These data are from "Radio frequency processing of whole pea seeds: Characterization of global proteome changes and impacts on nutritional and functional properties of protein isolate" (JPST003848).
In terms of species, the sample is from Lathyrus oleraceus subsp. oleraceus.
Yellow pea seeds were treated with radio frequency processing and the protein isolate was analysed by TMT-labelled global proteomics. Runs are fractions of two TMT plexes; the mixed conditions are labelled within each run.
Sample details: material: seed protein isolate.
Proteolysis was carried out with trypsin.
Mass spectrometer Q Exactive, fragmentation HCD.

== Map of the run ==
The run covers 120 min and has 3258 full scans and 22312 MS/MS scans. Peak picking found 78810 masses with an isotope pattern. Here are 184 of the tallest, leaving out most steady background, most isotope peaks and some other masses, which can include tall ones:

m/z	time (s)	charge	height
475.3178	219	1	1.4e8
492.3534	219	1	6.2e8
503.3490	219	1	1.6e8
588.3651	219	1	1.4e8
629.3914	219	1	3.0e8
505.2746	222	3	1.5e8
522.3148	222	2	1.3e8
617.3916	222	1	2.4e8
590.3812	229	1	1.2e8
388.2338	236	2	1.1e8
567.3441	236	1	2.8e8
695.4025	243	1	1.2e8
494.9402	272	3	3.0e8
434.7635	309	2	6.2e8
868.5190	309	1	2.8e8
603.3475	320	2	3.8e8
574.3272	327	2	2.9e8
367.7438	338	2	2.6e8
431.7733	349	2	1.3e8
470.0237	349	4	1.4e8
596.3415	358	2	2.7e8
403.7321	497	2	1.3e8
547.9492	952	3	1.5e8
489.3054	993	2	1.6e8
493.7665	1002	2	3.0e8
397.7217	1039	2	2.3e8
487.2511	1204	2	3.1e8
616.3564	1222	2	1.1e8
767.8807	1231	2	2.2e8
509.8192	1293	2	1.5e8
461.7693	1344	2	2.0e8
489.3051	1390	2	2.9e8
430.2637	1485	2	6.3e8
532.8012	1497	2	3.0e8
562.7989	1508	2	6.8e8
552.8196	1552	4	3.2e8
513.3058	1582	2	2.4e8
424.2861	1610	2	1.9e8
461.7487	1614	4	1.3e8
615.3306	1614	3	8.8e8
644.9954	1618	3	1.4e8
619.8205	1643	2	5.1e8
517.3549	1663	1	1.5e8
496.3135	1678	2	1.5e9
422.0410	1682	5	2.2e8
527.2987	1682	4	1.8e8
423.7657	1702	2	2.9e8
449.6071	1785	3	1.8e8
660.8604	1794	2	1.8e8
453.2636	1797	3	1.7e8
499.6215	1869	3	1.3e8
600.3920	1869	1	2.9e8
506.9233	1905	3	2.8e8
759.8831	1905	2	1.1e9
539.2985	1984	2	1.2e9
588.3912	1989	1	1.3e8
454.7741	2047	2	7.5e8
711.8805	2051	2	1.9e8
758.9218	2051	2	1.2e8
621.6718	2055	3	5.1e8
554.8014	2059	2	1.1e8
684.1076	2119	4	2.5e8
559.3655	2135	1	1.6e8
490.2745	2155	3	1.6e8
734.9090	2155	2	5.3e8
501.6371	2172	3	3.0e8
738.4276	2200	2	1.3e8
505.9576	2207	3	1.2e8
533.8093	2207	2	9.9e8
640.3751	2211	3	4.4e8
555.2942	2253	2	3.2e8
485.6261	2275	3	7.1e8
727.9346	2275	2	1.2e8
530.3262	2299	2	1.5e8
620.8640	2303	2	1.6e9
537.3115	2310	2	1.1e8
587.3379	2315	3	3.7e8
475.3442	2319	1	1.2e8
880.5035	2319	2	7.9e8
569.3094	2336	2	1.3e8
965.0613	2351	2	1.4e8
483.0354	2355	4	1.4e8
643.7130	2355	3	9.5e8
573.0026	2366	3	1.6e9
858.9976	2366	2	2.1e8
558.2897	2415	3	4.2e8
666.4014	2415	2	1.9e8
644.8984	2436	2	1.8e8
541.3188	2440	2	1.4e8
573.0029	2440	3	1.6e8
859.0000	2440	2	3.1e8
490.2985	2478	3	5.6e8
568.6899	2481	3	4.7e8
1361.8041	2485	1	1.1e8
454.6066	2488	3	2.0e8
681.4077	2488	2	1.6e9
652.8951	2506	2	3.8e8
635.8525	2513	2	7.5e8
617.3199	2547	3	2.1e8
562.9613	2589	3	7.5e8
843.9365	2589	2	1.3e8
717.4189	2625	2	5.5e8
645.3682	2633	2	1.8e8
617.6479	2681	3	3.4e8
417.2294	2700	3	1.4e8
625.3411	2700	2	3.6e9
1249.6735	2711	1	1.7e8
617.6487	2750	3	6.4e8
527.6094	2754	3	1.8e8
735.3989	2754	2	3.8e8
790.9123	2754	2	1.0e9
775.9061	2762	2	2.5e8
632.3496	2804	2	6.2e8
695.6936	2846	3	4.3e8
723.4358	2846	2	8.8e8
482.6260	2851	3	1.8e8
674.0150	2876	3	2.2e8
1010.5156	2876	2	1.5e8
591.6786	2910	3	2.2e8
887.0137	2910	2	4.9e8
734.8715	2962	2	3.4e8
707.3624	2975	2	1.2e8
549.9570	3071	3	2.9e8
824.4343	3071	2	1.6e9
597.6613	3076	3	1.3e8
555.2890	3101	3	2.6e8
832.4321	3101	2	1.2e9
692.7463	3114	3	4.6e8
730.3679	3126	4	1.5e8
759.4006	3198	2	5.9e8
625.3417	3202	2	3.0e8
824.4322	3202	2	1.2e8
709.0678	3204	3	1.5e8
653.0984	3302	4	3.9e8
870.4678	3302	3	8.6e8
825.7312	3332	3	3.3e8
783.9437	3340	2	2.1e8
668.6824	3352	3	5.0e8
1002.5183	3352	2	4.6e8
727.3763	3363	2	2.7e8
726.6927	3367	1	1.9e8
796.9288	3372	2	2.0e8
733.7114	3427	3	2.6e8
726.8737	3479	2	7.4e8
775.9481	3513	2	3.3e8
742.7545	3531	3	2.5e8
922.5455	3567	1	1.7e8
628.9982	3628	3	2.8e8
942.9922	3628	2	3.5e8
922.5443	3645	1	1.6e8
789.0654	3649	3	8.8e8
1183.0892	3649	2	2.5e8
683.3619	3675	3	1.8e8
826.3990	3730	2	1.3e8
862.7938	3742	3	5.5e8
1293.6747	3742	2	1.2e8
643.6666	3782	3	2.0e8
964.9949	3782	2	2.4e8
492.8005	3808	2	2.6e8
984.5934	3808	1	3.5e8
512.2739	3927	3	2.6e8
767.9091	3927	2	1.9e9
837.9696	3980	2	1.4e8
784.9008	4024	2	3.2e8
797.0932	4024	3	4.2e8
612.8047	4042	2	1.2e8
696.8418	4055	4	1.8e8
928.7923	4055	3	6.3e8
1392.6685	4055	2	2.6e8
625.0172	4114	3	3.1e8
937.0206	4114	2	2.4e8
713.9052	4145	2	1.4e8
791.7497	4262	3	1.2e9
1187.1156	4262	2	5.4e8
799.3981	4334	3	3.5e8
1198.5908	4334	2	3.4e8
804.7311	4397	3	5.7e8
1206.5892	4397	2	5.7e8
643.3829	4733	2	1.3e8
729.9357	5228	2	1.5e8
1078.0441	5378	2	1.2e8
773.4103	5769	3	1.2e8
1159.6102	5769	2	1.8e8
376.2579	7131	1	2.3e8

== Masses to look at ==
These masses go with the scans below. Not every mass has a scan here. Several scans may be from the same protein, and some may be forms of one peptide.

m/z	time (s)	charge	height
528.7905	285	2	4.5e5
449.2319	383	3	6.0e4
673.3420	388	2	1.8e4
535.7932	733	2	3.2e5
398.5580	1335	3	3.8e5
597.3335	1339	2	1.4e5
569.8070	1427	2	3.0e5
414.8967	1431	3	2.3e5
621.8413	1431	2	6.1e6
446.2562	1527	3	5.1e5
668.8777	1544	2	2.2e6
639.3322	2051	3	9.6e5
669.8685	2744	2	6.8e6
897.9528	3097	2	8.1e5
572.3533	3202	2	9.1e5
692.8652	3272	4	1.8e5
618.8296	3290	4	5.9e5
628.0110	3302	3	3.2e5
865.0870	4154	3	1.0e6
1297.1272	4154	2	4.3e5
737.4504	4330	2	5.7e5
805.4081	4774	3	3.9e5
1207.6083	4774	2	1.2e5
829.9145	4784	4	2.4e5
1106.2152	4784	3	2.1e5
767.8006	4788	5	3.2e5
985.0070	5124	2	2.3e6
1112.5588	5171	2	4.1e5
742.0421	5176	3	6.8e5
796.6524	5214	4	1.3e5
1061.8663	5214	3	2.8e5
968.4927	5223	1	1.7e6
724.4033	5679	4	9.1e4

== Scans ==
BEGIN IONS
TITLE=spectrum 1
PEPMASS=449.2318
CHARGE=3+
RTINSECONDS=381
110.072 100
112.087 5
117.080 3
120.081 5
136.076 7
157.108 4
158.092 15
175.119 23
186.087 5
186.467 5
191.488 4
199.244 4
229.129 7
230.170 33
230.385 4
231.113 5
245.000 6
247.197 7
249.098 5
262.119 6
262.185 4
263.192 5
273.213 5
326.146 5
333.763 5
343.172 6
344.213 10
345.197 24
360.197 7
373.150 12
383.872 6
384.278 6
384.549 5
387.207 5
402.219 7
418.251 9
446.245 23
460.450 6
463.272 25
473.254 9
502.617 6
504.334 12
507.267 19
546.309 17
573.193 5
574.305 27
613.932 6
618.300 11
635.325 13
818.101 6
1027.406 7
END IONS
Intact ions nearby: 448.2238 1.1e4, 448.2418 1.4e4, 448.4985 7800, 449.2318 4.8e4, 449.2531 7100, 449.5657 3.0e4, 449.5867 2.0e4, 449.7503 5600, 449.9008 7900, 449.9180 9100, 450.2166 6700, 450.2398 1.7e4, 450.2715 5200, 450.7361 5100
Fragment annotation:
- H immonium, 110.07
- R-NH3 immonium, 112.09
- F immonium, 120.08
- y1-H2O, 157.11
- y1-NH3, 158.09
- y1, 175.12
- int. NA, 186.09
- y2-NH3, 229.13
- tag ion, 230.17
- int. FN, 262.12
- y3-NH3, 343.17
- b1, 345.20
- y3, 360.20
- a2, 418.25
- b2, 446.25
- y4, 507.27
- a3, 546.31
- b3, 574.31
- y5-NH3, 618.30
- y5, 635.33
Interpretation: [+229.1629]-DTQHQFNAR (98%)

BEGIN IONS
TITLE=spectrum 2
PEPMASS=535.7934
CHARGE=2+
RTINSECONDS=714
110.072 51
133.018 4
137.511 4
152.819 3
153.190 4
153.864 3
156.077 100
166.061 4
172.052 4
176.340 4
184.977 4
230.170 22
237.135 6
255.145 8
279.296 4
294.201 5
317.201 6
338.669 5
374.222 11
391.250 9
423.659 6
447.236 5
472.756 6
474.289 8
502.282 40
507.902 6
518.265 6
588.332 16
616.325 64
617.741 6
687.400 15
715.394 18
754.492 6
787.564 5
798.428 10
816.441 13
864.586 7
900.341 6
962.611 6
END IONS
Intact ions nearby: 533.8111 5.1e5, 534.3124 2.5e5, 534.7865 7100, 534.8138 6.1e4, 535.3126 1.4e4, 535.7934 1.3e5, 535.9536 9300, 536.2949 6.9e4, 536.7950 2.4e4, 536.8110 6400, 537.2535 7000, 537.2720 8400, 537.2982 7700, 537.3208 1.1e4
Fragment annotation:
- H immonium, 110.07
- y1, 156.08
- tag ion, 230.17
- y2-H2O, 237.14
- y2, 255.15
- b1, 317.20
- b2, 374.22
- a3, 474.29
- b3, 502.28
- a4, 588.33
- b4, 616.33
- a5, 687.40
- b5, 715.39
- b6-H2O, 798.43
- b6, 816.44
Interpretation: [+229.1629]-SGQNVTVH (99%)

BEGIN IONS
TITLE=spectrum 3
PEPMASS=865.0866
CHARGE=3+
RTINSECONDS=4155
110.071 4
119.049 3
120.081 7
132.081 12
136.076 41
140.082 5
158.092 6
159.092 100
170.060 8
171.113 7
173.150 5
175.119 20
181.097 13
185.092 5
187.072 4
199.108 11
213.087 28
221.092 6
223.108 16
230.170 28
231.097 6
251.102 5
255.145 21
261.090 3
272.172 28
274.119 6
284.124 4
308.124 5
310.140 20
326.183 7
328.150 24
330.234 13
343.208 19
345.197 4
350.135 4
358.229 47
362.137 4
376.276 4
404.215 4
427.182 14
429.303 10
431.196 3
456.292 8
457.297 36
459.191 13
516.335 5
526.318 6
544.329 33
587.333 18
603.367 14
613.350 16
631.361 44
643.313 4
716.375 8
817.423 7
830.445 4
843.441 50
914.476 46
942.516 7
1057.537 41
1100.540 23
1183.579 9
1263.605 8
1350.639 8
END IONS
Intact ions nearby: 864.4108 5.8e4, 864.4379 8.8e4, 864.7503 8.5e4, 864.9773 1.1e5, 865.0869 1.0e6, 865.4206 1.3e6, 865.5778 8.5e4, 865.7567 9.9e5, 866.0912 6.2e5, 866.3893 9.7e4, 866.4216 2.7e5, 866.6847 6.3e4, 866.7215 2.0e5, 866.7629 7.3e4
Fragment annotation:
- Y immonium, 136.08
- y1-NH3, 158.09
- W immonium, 159.09
- int. PT-CO, 171.11
- y1, 175.12
- int. PT-H2O, 181.10
- int. SP, 185.09
- int. GE, 187.07
- int. PT, 199.11
- int. PD, 213.09
- int. YG, 221.09
- int. SY-CO, 223.11
- tag ion, 230.17
- int. TE, 231.10
- int. SY, 251.10
- y2-NH3, 255.15
- int. EM, 261.09
- y2, 272.17
- int. WS, 274.12
- int. GEP, 284.12
- int. SYG, 308.12
- int. EPT-H2O, 310.14
- y3-NH3, 326.18
- int. EPT, 328.15
- a1, 330.23
- y3, 343.21
- int. YGE, 350.14
- b1, 358.23
- int. TEM, 362.14
- int. PDVD, 427.18
- a2, 429.30
- y4, 456.29
- b2, 457.30
- int. PTEM, 459.19
- a3, 516.34
- b3-H2O, 526.32
- b3, 544.33
- y5, 587.33
- a4, 603.37
- b4-H2O, 613.35
- b4, 631.36
- int. PTEMLA, 643.31
- y6, 716.38
- y7, 817.42
- b6, 843.44
- y8, 914.48
- b7, 942.52
- b8, 1057.54
- y10, 1100.54
- y11, 1263.61
- y12, 1350.64
Interpretation: [+229.1629]-QVSSPDVDWSYGEPTEMLAPR (99%)

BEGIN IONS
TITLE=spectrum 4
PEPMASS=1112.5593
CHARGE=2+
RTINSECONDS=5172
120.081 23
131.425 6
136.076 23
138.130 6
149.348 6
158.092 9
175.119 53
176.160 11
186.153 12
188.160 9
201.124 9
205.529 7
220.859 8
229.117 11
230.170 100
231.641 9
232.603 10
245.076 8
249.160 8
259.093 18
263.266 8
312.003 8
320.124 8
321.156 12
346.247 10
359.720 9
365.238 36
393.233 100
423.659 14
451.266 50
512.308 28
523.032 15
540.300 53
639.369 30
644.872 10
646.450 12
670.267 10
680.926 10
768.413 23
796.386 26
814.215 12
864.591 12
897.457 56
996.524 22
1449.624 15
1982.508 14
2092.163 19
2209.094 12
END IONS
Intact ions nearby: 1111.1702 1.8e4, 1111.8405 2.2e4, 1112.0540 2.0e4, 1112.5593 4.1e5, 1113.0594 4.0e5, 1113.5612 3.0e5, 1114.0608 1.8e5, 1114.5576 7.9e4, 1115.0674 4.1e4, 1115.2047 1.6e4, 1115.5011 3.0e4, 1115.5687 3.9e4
Fragment annotation:
- F immonium, 120.08
- Y immonium, 136.08
- y1-NH3, 158.09
- y1, 175.12
- int. VE-CO, 201.12
- int. VE, 229.12
- tag ion, 230.17
- int. DE, 245.08
- int. EE, 259.09
- int. GFD, 320.12
- y2-NH3, 321.16
- a1, 365.24
- b1, 393.23
- y3, 451.27
- a2, 512.31
- b2, 540.30
- b3, 639.37
- b4, 768.41
- y6, 796.39
- b5, 897.46
- b6, 996.52
Interpretation: [+229.1629]-YFVEEVIGFDETDLYR (99%)

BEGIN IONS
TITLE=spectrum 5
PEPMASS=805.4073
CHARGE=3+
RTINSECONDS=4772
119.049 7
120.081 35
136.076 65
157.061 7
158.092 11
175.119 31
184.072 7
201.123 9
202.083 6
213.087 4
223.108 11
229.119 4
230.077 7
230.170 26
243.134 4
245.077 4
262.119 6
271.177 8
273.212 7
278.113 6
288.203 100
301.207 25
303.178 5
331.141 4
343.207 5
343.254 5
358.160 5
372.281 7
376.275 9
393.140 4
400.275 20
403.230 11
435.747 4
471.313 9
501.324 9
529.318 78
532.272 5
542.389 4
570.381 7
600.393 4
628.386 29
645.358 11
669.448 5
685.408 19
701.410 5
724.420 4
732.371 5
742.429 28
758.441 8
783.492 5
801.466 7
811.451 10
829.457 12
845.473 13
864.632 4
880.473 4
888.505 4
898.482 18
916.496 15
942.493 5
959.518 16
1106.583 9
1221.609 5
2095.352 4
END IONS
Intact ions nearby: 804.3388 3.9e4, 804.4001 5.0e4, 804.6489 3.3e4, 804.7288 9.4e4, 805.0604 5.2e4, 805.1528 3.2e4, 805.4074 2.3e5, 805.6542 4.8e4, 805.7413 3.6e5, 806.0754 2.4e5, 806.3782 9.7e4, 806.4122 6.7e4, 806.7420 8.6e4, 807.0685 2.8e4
Fragment annotation:
- F immonium, 120.08
- Y immonium, 136.08
- y1-NH3, 158.09
- y1, 175.12
- int. NS-H2O, 184.07
- int. SL, 201.12
- int. NS, 202.08
- int. VE, 229.12
- int. ND, 230.08
- tag ion, 230.17
- int. IE, 243.13
- int. ED, 245.08
- int. FN, 262.12
- y2-NH3, 271.18
- a1, 273.21
- int. YN, 278.11
- y2, 288.20
- b1, 301.21
- int. IED, 358.16
- a2, 372.28
- int. YND, 393.14
- b2, 400.28
- y3, 403.23
- a3, 501.32
- b3, 529.32
- y4, 532.27
- a4, 600.39
- b4, 628.39
- y5, 645.36
- b5, 685.41
- b6-H2O, 724.42
- b6, 742.43
- y6, 758.44
- a7, 801.47
- b7-H2O, 811.45
- b7, 829.46
- y7, 845.47
- b8-H2O, 898.48
- b8, 916.50
- y8-NH3, 942.49
- y8, 959.52
- y9, 1106.58
- y10, 1221.61
Interpretation: [+229.1629]-AVEVGGSSYNDFNSLIEDLR (99%)

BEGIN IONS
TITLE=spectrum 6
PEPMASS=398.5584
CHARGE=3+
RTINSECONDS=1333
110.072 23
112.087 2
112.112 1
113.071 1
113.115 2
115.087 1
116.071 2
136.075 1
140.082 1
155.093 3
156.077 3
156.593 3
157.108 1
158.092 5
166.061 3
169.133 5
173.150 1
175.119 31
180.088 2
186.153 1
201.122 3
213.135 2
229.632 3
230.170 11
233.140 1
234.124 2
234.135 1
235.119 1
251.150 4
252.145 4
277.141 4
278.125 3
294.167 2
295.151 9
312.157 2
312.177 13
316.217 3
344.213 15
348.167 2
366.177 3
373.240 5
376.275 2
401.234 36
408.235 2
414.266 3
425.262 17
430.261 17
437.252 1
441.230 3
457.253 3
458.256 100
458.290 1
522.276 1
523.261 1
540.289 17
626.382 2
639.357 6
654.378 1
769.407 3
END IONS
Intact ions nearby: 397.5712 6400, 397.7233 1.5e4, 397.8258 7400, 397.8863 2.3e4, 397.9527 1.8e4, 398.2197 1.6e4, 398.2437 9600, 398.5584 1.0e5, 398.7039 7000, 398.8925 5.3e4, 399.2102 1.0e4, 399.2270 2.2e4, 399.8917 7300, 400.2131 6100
Fragment annotation:
- H immonium, 110.07
- R-NH3 immonium, 112.09
- y2 2+, 156.59
- y1-H2O, 157.11
- y1-NH3, 158.09
- y1, 175.12
- y3 2+, 213.14
- tag ion, 230.17
- int. IH, 251.15
- y2-H2O, 294.17
- y2-NH3, 295.15
- int. PVD, 312.16
- y2, 312.18
- a1, 316.22
- b1, 344.21
- int. DIH, 366.18
- a2, 373.24
- b2, 401.23
- y3-NH3, 408.24
- y3, 425.26
- a3, 430.26
- b3-NH3, 441.23
- b3, 458.26
- y4-H2O, 522.28
- y4-NH3, 523.26
- y4, 540.29
- a5, 626.38
- y5, 639.36
- b5, 654.38
- b6, 769.41
Interpretation: [+229.1629]-NGGPVDIHR (99%)

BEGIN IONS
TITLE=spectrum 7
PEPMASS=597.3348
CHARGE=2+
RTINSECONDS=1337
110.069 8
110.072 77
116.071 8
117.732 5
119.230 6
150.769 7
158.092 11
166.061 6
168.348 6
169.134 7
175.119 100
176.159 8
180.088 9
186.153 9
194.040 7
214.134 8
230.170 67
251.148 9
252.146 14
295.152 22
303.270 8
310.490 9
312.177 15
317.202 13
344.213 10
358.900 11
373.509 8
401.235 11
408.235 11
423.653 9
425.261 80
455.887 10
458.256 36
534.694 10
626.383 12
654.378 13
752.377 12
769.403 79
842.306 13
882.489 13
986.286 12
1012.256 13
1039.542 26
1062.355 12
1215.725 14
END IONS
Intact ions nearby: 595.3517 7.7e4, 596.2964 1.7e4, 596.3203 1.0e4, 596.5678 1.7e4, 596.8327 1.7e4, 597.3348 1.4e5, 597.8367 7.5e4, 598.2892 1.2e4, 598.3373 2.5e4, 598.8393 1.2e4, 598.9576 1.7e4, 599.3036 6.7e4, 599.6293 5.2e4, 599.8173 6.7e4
Same neutral mass as scan 6, at another charge and at about the same time. Recurring here: scan 6's b1, b2, b3, b5, b6, y1, y2 and y3.
Fragment annotation:
- H immonium, 110.07
- y1-NH3, 158.09
- y1, 175.12
- tag ion, 230.17
- int. IH, 251.15
- y2-NH3, 295.15
- y2, 312.18
- b1, 344.21
- b2, 401.24
- y3-NH3, 408.24
- y3, 425.26
- b3, 458.26
- a5, 626.38
- b5, 654.38
- b6-NH3, 752.38
- b6, 769.40
- b7, 882.49
Interpretation: [+229.1629]-NGGPVDIHR (99%)

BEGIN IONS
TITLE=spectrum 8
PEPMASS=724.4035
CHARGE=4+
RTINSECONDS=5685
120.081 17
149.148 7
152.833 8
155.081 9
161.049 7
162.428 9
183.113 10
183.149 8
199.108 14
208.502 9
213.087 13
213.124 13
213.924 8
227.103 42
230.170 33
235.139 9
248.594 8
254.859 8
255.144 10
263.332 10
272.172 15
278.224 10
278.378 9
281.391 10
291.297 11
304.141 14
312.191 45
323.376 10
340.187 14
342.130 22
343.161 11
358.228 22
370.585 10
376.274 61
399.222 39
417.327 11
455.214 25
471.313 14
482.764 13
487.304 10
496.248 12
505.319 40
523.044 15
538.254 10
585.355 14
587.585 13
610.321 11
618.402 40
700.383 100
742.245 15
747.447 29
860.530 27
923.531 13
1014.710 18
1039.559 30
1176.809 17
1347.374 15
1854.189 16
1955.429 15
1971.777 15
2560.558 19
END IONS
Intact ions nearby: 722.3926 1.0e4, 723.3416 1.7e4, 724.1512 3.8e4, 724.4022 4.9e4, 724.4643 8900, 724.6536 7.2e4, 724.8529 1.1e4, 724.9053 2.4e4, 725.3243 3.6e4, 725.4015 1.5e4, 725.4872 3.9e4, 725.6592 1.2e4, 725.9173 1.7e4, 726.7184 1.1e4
Fragment annotation:
- tag ion, 230.17
- int. PLE, 340.19
- int. DPE, 342.13
- int. LND, 343.16
- b1, 358.23
- y1, 376.27
- int. DPLE, 455.21
- b2, 471.31
- y2-H2O, 487.30
- y2, 505.32
- b3, 585.36
- y3, 618.40
- b4, 700.38
- y4, 747.45
- y5, 860.53
- b7, 1039.56
Interpretation: [+229.1629]-QLNDPLEVVDPEIDNIIELEK[+229.1629] isolated at M+1 (98%)

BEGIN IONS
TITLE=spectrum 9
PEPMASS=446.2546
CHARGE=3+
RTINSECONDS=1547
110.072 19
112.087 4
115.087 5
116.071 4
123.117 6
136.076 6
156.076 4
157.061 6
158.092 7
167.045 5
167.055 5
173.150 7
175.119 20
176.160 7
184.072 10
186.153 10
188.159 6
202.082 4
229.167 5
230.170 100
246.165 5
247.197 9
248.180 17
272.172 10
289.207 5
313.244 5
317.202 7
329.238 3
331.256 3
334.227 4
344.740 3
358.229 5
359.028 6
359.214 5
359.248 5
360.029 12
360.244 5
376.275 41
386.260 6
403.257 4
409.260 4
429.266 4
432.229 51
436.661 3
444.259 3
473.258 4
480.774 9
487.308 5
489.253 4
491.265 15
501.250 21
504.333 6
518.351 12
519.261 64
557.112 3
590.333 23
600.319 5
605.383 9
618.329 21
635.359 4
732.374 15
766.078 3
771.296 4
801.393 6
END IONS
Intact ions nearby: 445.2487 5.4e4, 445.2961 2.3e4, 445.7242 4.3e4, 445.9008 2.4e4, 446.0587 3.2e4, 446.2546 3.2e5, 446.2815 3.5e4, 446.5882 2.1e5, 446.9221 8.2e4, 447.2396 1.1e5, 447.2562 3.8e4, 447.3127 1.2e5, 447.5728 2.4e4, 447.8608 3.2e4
Fragment annotation:
- tag ion, 230.17
- a1, 289.21
- b1, 317.20
- y1-NH3, 359.25
- y1, 376.28
- b2, 432.23
- y7-H2O 2+, 444.26
- a3, 491.27
- b3-H2O, 501.25
- y3, 518.35
- b3, 519.26
- a4, 590.33
- b4-H2O, 600.32
- y4, 605.38
- b4, 618.33
- b5, 732.37
- b6-H2O, 801.39
Interpretation: [+229.1629]-SDSVNSAAK[+229.1629] (99%)

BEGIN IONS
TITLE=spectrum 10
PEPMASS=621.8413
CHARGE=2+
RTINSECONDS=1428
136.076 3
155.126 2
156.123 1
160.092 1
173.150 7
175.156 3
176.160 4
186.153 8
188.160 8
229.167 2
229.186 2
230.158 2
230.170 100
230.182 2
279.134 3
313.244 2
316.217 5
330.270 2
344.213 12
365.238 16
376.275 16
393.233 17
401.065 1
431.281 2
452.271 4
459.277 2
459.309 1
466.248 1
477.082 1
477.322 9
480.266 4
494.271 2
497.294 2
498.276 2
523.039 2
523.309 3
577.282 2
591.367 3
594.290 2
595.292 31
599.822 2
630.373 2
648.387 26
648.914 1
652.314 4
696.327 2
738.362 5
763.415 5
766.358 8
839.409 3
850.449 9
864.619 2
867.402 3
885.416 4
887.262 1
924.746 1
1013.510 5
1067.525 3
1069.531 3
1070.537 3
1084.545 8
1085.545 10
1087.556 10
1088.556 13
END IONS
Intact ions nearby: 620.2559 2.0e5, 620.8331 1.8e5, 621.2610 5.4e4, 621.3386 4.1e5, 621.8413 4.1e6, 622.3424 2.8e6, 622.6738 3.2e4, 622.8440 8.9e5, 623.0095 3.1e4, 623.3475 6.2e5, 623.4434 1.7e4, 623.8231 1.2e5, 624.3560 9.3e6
Fragment annotation:
- Y immonium, 136.08
- tag ion, 230.17
- a1, 365.24
- y1, 376.28
- b1, 393.23
- a2, 452.27
- y2-H2O, 459.31
- y2, 477.32
- b2, 480.27
- b3-H2O, 577.28
- y3, 591.37
- b3, 595.29
- y4-H2O, 630.37
- y4, 648.39
- b4, 652.31
- a5, 738.36
- y5, 763.42
- b5, 766.36
- a6, 839.41
- y6, 850.45
- b6, 867.40
Interpretation: [+229.1629]-YSDGNTK[+229.1629] (99%)

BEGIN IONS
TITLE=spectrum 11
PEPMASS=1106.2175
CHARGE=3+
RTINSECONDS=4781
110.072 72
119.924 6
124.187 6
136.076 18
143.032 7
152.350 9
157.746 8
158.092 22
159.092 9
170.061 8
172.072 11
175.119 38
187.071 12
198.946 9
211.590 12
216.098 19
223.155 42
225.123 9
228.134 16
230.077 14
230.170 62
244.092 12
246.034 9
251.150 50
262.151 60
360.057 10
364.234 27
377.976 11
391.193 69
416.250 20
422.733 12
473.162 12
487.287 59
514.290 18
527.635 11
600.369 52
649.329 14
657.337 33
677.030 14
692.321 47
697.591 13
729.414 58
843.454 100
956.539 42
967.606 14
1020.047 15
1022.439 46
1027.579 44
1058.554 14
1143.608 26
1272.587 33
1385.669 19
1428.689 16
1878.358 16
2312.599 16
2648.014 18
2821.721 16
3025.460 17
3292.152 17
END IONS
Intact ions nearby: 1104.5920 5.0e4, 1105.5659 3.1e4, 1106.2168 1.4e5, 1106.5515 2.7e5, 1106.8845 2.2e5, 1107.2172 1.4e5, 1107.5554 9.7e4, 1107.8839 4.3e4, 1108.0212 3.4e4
Fragment annotation:
- H immonium, 110.07
- Y immonium, 136.08
- y1-NH3, 158.09
- W immonium, 159.09
- int. NG, 172.07
- y1, 175.12
- int. AD, 187.07
- int. SQ, 216.10
- int. IH-CO, 223.16
- int. NL, 228.13
- int. DN, 230.08
- tag ion, 230.17
- int. EN, 244.09
- int. IH, 251.15
- y2, 262.15
- int. IIH, 364.23
- y3, 391.19
- b1, 416.25
- b2, 487.29
- b3, 600.37
- y6, 692.32
- b4, 729.41
- b5, 843.45
- b6, 956.54
- y9, 1022.44
- b7, 1027.58
- y11, 1272.59
- y12, 1385.67
- b11, 1428.69
Interpretation: [+229.1629]-WALENLADNGDNIYIIHISQDSVDESR (99%)

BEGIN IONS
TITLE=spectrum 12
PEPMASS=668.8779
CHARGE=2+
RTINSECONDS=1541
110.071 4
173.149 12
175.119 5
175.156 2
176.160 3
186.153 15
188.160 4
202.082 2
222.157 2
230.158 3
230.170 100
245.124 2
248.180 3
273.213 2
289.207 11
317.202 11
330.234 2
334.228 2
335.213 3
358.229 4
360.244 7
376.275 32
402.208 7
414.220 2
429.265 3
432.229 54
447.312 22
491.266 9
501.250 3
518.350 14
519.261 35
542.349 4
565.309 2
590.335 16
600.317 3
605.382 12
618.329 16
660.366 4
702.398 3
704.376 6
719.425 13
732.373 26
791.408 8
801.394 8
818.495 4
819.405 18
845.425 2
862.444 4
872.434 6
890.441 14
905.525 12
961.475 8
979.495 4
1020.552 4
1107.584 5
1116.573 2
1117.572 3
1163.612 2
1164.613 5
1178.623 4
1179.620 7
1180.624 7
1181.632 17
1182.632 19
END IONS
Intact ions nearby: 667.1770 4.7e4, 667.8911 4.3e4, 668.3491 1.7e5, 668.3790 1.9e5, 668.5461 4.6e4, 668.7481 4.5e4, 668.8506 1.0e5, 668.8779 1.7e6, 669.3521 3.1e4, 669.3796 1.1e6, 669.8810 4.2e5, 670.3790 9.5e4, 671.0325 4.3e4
The same neutral mass as scan 9, in a different charge state and at about the same time. Shared peaks include scan 9's b1, b2, b3, b4, b5, y1, y3 and y4.
Fragment annotation:
- int. NS, 202.08
- tag ion, 230.17
- a1, 289.21
- b1, 317.20
- y1, 376.28
- b2-H2O, 414.22
- b2, 432.23
- y2, 447.31
- a3, 491.27
- b3-H2O, 501.25
- y3, 518.35
- b3, 519.26
- a4, 590.34
- b4-H2O, 600.32
- y4, 605.38
- b4, 618.33
- precursor-NH3 2+, 660.37
- y5-NH3, 702.40
- a5, 704.38
- y5, 719.43
- b5, 732.37
- a6, 791.41
- b6-H2O, 801.39
- y6, 818.50
- b6, 819.41
- a7, 862.44
- b7-H2O, 872.43
- b7, 890.44
- y7, 905.53
- b8, 961.48
- y8, 1020.55
Interpretation: [+229.1629]-SDSVNSAAK[+229.1629] (99%)

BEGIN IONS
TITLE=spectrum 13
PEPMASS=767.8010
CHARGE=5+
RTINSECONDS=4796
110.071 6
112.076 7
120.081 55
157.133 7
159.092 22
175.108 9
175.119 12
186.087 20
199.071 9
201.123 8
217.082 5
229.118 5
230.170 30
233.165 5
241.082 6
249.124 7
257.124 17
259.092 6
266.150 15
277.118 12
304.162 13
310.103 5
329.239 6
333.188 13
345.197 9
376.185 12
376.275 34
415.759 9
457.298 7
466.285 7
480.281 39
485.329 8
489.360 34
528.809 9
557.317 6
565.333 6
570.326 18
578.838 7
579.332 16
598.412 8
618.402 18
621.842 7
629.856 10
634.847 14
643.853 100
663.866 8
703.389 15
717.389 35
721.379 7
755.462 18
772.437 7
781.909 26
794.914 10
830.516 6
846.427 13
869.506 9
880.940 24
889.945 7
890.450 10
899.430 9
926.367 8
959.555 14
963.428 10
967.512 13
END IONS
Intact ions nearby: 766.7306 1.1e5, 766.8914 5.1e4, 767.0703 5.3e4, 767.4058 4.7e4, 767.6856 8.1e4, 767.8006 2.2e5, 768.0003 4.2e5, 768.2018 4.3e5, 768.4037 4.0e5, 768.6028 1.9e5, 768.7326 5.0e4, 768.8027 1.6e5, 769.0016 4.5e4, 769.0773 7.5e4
Fragment annotation:
- H immonium, 110.07
- F immonium, 120.08
- int. GQ, 186.09
- int. ES-H2O, 199.07
- int. DL-CO, 201.12
- int. ES, 217.08
- int. DL, 229.12
- tag ion, 230.17
- int. EE-H2O, 241.08
- int. EF-CO, 249.12
- int. GQA, 257.12
- int. EE, 259.09
- int. EF, 277.12
- b1, 345.20
- int. LFD, 376.19
- y1, 376.28
- b4 2+, 415.76
- b5 2+, 480.28
- y2, 489.36
- b6 2+, 528.81
- b7-H2O 2+, 570.33
- b7 2+, 579.33
- y3, 618.40
- b8-H2O 2+, 634.85
- b8 2+, 643.85
- y9 2+, 663.87
- b9 2+, 717.39
- y10 2+, 721.38
- y4, 755.46
- b10 2+, 781.91
- y11 2+, 794.91
- b4, 830.52
- b11 2+, 846.43
- y5, 869.51
- b12-H2O 2+, 880.94
- b12 2+, 889.95
- b12 2+ iso1, 890.45
- b5, 959.56
Interpretation: [+229.1629]-DK[+229.1629]GAEPTEFEESVGQALFDLENTNHELK[+229.1629] (99%)

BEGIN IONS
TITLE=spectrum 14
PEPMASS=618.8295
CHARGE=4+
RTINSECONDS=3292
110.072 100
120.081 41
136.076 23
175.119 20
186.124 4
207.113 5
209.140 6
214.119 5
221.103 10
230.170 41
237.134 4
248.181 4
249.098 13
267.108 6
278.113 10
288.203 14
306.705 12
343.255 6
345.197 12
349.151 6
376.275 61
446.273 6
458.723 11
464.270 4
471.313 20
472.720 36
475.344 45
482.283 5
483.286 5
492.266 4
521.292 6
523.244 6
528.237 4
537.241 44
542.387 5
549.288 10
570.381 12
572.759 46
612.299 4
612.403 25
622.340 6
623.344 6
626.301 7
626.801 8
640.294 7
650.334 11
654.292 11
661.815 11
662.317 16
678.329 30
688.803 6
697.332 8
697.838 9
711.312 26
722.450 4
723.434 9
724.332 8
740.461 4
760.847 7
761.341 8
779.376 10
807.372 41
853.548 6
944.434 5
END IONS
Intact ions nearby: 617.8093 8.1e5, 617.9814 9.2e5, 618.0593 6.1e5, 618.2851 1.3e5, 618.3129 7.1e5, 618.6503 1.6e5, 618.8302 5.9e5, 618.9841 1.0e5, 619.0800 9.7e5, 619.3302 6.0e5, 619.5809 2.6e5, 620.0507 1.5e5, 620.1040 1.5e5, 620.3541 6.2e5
Fragment annotation:
- H immonium, 110.07
- F immonium, 120.08
- Y immonium, 136.08
- int. NV-CO, 186.12
- int. HV-CO, 209.14
- int. NV, 214.12
- tag ion, 230.17
- int. HV, 237.13
- int. EH-H2O, 249.10
- int. EH, 267.11
- int. YN, 278.11
- y3 2+, 306.71
- b1, 345.20
- int. AYN, 349.15
- y1, 376.28
- a2, 464.27
- b6 2+, 472.72
- y2, 475.34
- b2, 492.27
- a3, 521.29
- b7-H2O 2+, 528.24
- b7 2+, 537.24
- b3, 549.29
- b8 2+, 572.76
- y3, 612.40
- a4, 650.33
- b9 2+, 654.29
- b4, 678.33
- b10 2+, 711.31
- y4-H2O, 722.45
- y4-NH3, 723.43
- y4, 740.46
- b11 2+, 760.85
- a5, 779.38
- b5, 807.37
- y5, 853.55
- b6, 944.43
Interpretation: [+229.1629]-DFGEEHEAYNVVLQHVK[+229.1629] (99%)

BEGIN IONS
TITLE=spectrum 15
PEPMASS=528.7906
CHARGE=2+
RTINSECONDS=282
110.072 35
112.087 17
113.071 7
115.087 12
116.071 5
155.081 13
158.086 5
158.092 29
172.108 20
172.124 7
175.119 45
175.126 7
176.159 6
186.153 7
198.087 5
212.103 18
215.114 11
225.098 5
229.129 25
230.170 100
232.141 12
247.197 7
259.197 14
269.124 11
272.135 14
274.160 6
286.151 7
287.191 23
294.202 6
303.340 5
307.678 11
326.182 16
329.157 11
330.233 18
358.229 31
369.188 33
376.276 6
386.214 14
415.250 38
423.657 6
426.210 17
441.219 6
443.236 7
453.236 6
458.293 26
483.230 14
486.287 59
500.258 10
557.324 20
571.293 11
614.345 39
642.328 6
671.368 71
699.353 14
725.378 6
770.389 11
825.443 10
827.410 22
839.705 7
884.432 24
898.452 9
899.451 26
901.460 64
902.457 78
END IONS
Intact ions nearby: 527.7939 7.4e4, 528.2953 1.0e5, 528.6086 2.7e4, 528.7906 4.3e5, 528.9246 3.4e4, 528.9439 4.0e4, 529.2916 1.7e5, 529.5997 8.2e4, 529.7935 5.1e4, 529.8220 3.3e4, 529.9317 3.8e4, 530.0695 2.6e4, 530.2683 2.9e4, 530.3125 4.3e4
Fragment annotation:
- R-NH3 immonium, 112.09
- int. GP, 155.08
- y1-NH3, 158.09
- y1, 175.12
- int. GGP, 212.10
- y2-NH3, 215.11
- tag ion, 230.17
- y2, 232.14
- a1, 259.20
- int. GGPG, 269.12
- y3-NH3, 272.14
- y7 2+, 286.15
- b1, 287.19
- a2, 330.23
- b2, 358.23
- y4-NH3, 369.19
- y4, 386.21
- b3, 415.25
- y5-NH3, 426.21
- y5, 443.24
- a4, 458.29
- y6-NH3, 483.23
- b4, 486.29
- y6, 500.26
- b5, 557.32
- y7, 571.29
- b6, 614.35
- y8, 642.33
- b7, 671.37
- y9, 699.35
- y10, 770.39
- b9, 825.44
Interpretation: [+229.1629]-GAGAAGGPGGR (99%)

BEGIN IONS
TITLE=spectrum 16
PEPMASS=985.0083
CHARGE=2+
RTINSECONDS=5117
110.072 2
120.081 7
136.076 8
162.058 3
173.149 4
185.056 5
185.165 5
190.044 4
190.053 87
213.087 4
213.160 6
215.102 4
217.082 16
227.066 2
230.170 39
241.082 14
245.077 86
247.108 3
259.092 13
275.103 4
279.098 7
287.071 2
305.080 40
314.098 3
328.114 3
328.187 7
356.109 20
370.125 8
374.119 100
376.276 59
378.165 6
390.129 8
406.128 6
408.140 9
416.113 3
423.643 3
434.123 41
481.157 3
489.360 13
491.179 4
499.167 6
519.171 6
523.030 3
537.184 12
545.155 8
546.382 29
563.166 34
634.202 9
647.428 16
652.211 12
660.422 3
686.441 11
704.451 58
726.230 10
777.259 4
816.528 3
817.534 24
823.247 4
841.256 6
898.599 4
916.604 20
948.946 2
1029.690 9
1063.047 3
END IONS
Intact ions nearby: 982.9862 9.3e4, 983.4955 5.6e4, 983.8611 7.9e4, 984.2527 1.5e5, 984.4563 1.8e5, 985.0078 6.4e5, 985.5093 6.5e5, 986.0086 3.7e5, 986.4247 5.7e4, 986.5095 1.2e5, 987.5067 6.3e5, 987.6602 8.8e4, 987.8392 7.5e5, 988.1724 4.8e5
Fragment annotation:
- Y immonium, 136.08
- a1, 162.06
- int. VI-CO, 185.17
- b1, 190.05
- int. VI, 213.16
- int. DV, 215.10
- int. DE-CO, 217.08
- int. DE-H2O, 227.07
- tag ion, 230.17
- b2-CH4SO, 241.08
- int. DE, 245.08
- int. EE, 259.09
- int. YD, 279.10
- b2-H2O, 287.07
- b2, 305.08
- int. DVI, 328.19
- int. DEE-H2O, 356.11
- b3-CH4SO, 370.13
- int. DEE, 374.12
- y1, 376.28
- int. YDV, 378.17
- int. EYD-H2O, 390.13
- a3, 406.13
- int. EYD, 408.14
- b3-H2O, 416.11
- b3, 434.12
- y2, 489.36
- b4-CH4SO, 499.17
- int. DEEY, 537.18
- b4-H2O, 545.16
- y3, 546.38
- b4, 563.17
- y4, 647.43
- y5-H2O, 686.44
- y5, 704.45
- b5, 726.23
- b6-CH4SO, 777.26
- y6, 817.53
- b6-H2O, 823.25
- b6, 841.26
- y7-H2O, 898.60
- y7, 916.60
- y8, 1029.69
Interpretation: [+42.0106]-M[+15.9949]DEEYDVIVLGTGLK[+229.1629] (99%)

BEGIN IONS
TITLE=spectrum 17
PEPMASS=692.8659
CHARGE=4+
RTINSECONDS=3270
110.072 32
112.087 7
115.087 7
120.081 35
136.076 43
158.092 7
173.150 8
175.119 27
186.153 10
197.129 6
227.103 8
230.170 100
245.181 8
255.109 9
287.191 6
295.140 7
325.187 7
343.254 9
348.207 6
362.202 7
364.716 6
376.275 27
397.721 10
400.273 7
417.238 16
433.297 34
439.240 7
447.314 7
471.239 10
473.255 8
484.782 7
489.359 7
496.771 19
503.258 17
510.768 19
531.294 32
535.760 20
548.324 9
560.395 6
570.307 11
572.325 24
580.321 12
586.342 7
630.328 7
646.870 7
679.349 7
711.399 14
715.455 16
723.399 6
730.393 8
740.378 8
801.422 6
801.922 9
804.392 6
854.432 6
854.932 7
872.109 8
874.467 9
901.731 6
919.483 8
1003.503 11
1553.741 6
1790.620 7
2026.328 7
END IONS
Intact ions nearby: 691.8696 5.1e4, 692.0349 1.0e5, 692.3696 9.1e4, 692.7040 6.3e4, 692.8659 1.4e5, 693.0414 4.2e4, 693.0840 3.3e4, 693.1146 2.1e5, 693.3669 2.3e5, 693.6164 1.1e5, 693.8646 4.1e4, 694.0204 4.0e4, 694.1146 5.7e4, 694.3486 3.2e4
Fragment annotation:
- R-NH3 immonium, 112.09
- F immonium, 120.08
- Y immonium, 136.08
- tag ion, 230.17
- b1, 343.25
- b4 2+, 364.72
- y1, 376.28
- y5 2+, 417.24
- y2, 433.30
- y10 3+, 473.26
- b6 2+, 510.77
- y7 2+, 531.29
- y3, 548.32
- b3, 572.33
- b4-NH3, 711.40
- b10 2+, 740.38
- y12 2+, 801.42
- y12 2+ iso1, 801.92
- b12 2+, 854.43
- b12 2+ iso1, 854.93
- b5-NH3, 874.47
- b6-NH3, 1003.50
Interpretation: [+229.1629]-INDRYEFPSQLDLDREDGK[+229.1629] (99%)

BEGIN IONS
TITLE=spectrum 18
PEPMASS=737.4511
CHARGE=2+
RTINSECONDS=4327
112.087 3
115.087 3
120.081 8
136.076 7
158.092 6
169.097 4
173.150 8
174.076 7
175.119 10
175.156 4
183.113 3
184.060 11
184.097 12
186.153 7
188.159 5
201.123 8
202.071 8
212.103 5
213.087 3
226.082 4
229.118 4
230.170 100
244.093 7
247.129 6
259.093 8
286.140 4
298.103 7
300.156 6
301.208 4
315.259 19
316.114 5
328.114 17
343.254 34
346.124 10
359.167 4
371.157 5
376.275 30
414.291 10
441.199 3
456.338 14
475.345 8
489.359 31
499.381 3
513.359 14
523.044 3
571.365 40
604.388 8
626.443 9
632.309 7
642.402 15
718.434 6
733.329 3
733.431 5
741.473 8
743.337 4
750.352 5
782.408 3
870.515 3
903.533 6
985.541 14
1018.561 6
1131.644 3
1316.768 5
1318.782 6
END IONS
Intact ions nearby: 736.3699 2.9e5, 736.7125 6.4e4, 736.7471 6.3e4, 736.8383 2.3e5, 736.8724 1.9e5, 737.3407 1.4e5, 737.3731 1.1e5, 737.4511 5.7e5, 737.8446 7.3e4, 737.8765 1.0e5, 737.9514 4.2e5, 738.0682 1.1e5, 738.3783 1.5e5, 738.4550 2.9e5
Fragment annotation:
- tag ion, 230.17
- int. DAV, 286.14
- int. LDA, 300.16
- a1, 315.26
- b1, 343.25
- y1, 376.28
- b2, 456.34
- y2, 489.36
- b3, 571.37
- y3, 604.39
- b4, 642.40
- y4, 733.43
- b5, 741.47
- b6, 870.52
- y6, 903.53
- b7, 985.54
- y7, 1018.56
- y8, 1131.64
Interpretation: [+229.1629]-LLDAVEDLK[+229.1629] (99%)

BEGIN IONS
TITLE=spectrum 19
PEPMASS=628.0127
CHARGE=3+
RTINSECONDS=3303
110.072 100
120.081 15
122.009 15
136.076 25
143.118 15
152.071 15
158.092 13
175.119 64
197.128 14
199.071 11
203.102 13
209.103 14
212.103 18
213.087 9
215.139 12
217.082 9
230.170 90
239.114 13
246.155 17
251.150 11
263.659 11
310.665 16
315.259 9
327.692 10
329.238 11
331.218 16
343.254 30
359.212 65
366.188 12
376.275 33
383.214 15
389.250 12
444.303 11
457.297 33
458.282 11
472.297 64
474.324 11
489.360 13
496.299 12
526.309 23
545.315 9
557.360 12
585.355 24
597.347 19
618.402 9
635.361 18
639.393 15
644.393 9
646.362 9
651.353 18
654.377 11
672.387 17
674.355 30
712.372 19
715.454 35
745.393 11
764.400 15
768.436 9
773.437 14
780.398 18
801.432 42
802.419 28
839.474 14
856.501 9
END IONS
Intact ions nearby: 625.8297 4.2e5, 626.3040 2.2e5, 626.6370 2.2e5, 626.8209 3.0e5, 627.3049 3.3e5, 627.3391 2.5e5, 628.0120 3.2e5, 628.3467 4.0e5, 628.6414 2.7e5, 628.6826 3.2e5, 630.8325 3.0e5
Fragment annotation:
- H immonium, 110.07
- y1-NH3, 158.09
- y1, 175.12
- tag ion, 230.17
- y4 2+, 263.66
- a1, 315.26
- b1, 343.25
- y3, 389.25
- b2, 457.30
- y4, 526.31
- a3, 557.36
- b3, 585.36
- y5, 639.39
- a4, 644.39
- b4-H2O, 654.38
- b4, 672.39
- y6, 768.44
- a5, 773.44
- b5, 801.43
- y7, 839.47
Interpretation: [+229.1629]-LNQSEIEAEIHTLR (99%)

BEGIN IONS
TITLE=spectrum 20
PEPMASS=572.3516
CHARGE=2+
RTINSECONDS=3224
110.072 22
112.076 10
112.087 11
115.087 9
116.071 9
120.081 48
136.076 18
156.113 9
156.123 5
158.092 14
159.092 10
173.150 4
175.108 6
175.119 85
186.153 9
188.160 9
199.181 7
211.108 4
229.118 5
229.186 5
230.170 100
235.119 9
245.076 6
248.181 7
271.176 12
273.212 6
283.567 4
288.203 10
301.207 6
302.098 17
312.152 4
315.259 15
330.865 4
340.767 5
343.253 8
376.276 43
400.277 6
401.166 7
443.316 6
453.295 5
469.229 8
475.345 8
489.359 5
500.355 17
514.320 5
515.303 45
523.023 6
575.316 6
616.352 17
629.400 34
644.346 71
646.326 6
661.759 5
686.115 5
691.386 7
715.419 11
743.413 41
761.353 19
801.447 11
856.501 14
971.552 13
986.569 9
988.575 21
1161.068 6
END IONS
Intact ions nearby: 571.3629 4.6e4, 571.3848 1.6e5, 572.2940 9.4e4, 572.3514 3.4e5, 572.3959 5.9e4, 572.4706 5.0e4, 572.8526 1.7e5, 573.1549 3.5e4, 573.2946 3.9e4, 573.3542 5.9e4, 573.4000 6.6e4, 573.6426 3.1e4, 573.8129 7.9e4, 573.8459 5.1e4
Fragment annotation:
- R-NH3 immonium, 112.09
- y1-NH3, 158.09
- y1, 175.12
- tag ion, 230.17
- y2-NH3, 271.18
- y2, 288.20
- int. GDE, 302.10
- a1, 315.26
- b1, 343.25
- b2, 400.28
- int. GDEV, 401.17
- y4, 500.36
- b3, 515.30
- a4, 616.35
- y5, 629.40
- b4, 644.35
- a5, 715.42
- b5, 743.41
- y7, 801.45
- b6, 856.50
Interpretation: [+229.1629]-LGDEVLLR (99%)

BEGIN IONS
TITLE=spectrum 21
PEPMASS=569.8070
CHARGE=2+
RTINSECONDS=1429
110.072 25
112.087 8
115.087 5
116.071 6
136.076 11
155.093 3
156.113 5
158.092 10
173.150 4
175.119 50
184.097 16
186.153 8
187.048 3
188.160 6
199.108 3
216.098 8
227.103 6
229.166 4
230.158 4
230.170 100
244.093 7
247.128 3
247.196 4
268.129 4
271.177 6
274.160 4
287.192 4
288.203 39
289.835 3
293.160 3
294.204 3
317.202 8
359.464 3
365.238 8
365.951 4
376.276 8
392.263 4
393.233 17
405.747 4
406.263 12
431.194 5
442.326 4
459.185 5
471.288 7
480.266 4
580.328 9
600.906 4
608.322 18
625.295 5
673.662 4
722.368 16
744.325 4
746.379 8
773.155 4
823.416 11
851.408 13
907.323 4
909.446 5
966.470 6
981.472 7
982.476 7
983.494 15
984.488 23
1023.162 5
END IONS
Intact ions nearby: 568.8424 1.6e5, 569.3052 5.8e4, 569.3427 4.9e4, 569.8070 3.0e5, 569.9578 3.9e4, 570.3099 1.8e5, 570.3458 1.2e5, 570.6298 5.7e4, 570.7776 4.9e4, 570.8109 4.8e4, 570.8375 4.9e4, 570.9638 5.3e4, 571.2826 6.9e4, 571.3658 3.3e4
Fragment annotation:
- R-NH3 immonium, 112.09
- Y immonium, 136.08
- y1-NH3, 158.09
- y1, 175.12
- tag ion, 230.17
- y2-NH3, 271.18
- y2, 288.20
- a1, 365.24
- b1, 393.23
- int. SQNE, 459.19
- b2, 480.27
- a3, 580.33
- b3, 608.32
- b4, 722.37
- y6, 746.38
- a5, 823.42
- b5, 851.41
Interpretation: [+229.1629]-YSQNEIR (98%)

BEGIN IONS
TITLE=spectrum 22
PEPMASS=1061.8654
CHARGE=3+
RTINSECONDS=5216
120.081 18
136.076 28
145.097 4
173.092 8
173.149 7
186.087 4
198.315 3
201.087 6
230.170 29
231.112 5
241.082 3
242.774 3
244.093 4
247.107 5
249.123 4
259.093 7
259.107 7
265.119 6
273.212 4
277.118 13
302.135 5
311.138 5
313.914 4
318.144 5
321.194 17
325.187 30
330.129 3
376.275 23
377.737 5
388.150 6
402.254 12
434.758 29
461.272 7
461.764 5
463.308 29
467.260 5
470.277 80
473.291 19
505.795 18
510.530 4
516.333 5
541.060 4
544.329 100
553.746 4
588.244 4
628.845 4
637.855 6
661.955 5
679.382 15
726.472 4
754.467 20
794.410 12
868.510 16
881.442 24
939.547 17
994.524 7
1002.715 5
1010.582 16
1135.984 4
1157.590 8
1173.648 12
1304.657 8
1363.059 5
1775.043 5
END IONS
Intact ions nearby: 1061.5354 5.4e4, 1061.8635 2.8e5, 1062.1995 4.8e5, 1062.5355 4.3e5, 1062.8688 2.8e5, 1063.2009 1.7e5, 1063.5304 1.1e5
Fragment annotation:
- F immonium, 120.08
- Y immonium, 136.08
- int. TA-CO, 145.10
- int. TA, 173.09
- int. NA, 186.09
- int. AE, 201.09
- tag ion, 230.17
- int. EE-H2O, 241.08
- int. YT-H2O, 247.11
- int. EF-CO, 249.12
- int. EE, 259.09
- int. EF-H2O, 259.11
- int. YT, 265.12
- a1, 273.21
- int. EF, 277.12
- int. TAE, 302.14
- int. FY, 311.14
- int. PLN, 325.19
- int. AEE, 330.13
- y1, 376.28
- b2, 402.25
- y2, 463.31
- int. PLNAA, 467.26
- b3, 473.29
- a4, 516.33
- b4, 544.33
- y4, 679.38
- a6, 726.47
- b6, 754.47
- y5, 794.41
- b7, 868.51
- y6, 881.44
- b8, 939.55
- y7, 994.52
- b9, 1010.58
- y8, 1157.59
- b10, 1173.65
- y9, 1304.66
Interpretation: [+229.1629]-ATAAPLNAAYTAEEFEFYLSDSESK[+229.1629] (99%)

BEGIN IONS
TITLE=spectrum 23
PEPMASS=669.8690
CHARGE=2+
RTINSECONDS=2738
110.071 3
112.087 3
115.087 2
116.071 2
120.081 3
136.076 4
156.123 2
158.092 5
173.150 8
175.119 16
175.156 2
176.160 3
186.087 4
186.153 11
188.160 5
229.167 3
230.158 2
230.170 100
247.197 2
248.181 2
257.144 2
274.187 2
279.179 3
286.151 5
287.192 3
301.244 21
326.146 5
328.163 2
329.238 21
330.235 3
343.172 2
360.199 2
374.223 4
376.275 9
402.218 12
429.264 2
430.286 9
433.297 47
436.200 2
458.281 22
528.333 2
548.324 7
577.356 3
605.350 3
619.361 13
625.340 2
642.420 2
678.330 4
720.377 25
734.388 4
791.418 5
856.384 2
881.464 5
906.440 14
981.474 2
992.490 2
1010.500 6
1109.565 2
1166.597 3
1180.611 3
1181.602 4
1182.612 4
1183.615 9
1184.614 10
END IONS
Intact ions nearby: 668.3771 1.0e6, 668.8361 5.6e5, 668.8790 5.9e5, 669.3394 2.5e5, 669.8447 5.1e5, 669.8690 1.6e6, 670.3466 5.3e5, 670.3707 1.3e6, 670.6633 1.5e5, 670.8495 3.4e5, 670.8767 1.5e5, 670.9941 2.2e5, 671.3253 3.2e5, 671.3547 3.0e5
Fragment annotation:
- F immonium, 120.08
- tag ion, 230.17
- a1, 301.24
- b1, 329.24
- y1, 376.28
- a2, 430.29
- y2, 433.30
- b2, 458.28
- y3, 548.32
- a3, 577.36
- b3, 605.35
- y4, 619.36
- b4, 720.38
- y5, 734.39
- b5, 791.42
- y6, 881.46
- b6, 906.44
- y7-H2O, 992.49
- y7, 1010.50
Interpretation: [+229.1629]-VEFDADGK[+229.1629] (99%)

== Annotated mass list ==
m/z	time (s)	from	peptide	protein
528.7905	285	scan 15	[+229.1629]-GAGAAGGPGGR	a variant or close relative of 40S ribosomal protein S17 (A0A9D4YMK1)
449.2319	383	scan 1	[+229.1629]-DTQHQFNAR	ubiquitinyl hydrolase 1 (A0A9D4WSE1)
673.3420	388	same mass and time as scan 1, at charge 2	[+229.1629]-DTQHQFNAR	ubiquitinyl hydrolase 1 (A0A9D4WSE1)
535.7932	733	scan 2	[+229.1629]-SGQNVTVH	peptidylprolyl isomerase (A0A9D5BRB5)
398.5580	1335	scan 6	[+229.1629]-NGGPVDIHR	Sucrose-phosphate synthase (A0A9D4X7K4)
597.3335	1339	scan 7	[+229.1629]-NGGPVDIHR	Sucrose-phosphate synthase (A0A9D4X7K4)
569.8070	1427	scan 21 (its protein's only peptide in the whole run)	[+229.1629]-YSQNEIR	Ubiquitin carboxyl-terminal hydrolase (A0A9D4W5S2) (rests on one peptide)
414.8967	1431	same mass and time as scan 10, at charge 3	[+229.1629]-YSDGNTK[+229.1629]	Phytocyanin domain-containing protein (A0A9D4WNC8)
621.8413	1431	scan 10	[+229.1629]-YSDGNTK[+229.1629]	Phytocyanin domain-containing protein (A0A9D4WNC8)
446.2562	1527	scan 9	[+229.1629]-SDSVNSAAK[+229.1629]	Oxalate--CoA ligase (A0A9D5GWX9)
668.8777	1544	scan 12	[+229.1629]-SDSVNSAAK[+229.1629]	Oxalate--CoA ligase (A0A9D5GWX9)
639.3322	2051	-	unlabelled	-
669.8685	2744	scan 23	[+229.1629]-VEFDADGK[+229.1629]	Guanosine nucleotide diphosphate dissociation inhibitor (A0A9D4VKR1)
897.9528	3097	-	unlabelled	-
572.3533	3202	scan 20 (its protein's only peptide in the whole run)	[+229.1629]-LGDEVLLR	3-dehydroquinate synthase (A0A9D5BG77) (rests on one peptide)
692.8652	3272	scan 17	[+229.1629]-INDRYEFPSQLDLDREDGK[+229.1629]	ubiquitinyl hydrolase 1 (A0A9D4WSE1)
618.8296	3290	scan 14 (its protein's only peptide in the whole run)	[+229.1629]-DFGEEHEAYNVVLQHVK[+229.1629]	40S ribosomal protein S12 (A0A9D4VXW1) (rests on one peptide)
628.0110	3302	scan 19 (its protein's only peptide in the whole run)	[+229.1629]-LNQSEIEAEIHTLR	Acetyl-coenzyme-A carboxylase (A0A9D4WWK3) (rests on one peptide)
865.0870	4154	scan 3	[+229.1629]-QVSSPDVDWSYGEPTEMLAPR	Sucrose-phosphate synthase (A0A9D4X7K4)
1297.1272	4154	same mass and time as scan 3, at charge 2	[+229.1629]-QVSSPDVDWSYGEPTEMLAPR	Sucrose-phosphate synthase (A0A9D4X7K4)
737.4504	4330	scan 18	[+229.1629]-LLDAVEDLK[+229.1629]	UspA domain-containing protein (A0A9D5A1D2)
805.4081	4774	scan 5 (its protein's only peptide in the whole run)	[+229.1629]-AVEVGGSSYNDFNSLIEDLR	Glycosyltransferase (A0A9D4ZWD0) (rests on one peptide)
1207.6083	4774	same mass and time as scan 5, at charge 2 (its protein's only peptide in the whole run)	[+229.1629]-AVEVGGSSYNDFNSLIEDLR	Glycosyltransferase (A0A9D4ZWD0) (rests on one peptide)
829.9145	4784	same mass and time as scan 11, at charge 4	[+229.1629]-WALENLADNGDNIYIIHISQDSVDESR	UspA domain-containing protein (A0A9D5A1D2)
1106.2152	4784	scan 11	[+229.1629]-WALENLADNGDNIYIIHISQDSVDESR	UspA domain-containing protein (A0A9D5A1D2)
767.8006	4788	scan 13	[+229.1629]-DK[+229.1629]GAEPTEFEESVGQALFDLENTNHELK[+229.1629]	40S ribosomal protein S7 (A0A9D4YMG3)
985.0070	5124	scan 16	[+42.0106]-M[+15.9949]DEEYDVIVLGTGLK[+229.1629]	Guanosine nucleotide diphosphate dissociation inhibitor (A0A9D4VKR1)
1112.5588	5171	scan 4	[+229.1629]-YFVEEVIGFDETDLYR	Sucrose-phosphate synthase (A0A9D4X7K4)
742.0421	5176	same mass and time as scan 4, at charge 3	[+229.1629]-YFVEEVIGFDETDLYR	Sucrose-phosphate synthase (A0A9D4X7K4)
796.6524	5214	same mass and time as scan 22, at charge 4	[+229.1629]-ATAAPLNAAYTAEEFEFYLSDSESK[+229.1629]	Oxalate--CoA ligase (A0A9D5GWX9)
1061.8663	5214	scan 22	[+229.1629]-ATAAPLNAAYTAEEFEFYLSDSESK[+229.1629]	Oxalate--CoA ligase (A0A9D5GWX9)
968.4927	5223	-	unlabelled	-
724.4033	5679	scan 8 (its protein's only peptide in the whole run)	[+229.1629]-QLNDPLEVVDPEIDNIIELEK[+229.1629] isolated at M+1	Serine hydroxymethyltransferase (A0A9D4YA55) (rests on one peptide)

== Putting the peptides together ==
- Scans 1 and 17: 2 peptides of ubiquitinyl hydrolase 1 (KIW84_053216, A0A9D4WSE1). These scans cover residues 136-144 and 406-424 of its 1118 residues.
- Scans 3, 4, 6 and 7: 3 peptides of Sucrose-phosphate synthase (KIW84_041248, A0A9D4X7K4). These scans cover residues 41-56, 226-246 and 606-614 of its 1065 residues.
- Scans 9, 12 and 22: 2 peptides of Oxalate--CoA ligase (KIW84_012863, A0A9D5GWX9). These scans cover residues 81-105 and 155-163 of its 521 residues.
- Scans 11 and 18: 2 peptides of UspA domain-containing protein (KIW84_076603, A0A9D5A1D2). These scans cover residues 48-74 and 136-144 of its 187 residues.
- Scans 16 and 23: 2 peptides of Guanosine nucleotide diphosphate dissociation inhibitor (KIW84_071644, A0A9D4VKR1). These scans cover residues 1-15 and 258-265 of its 444 residues.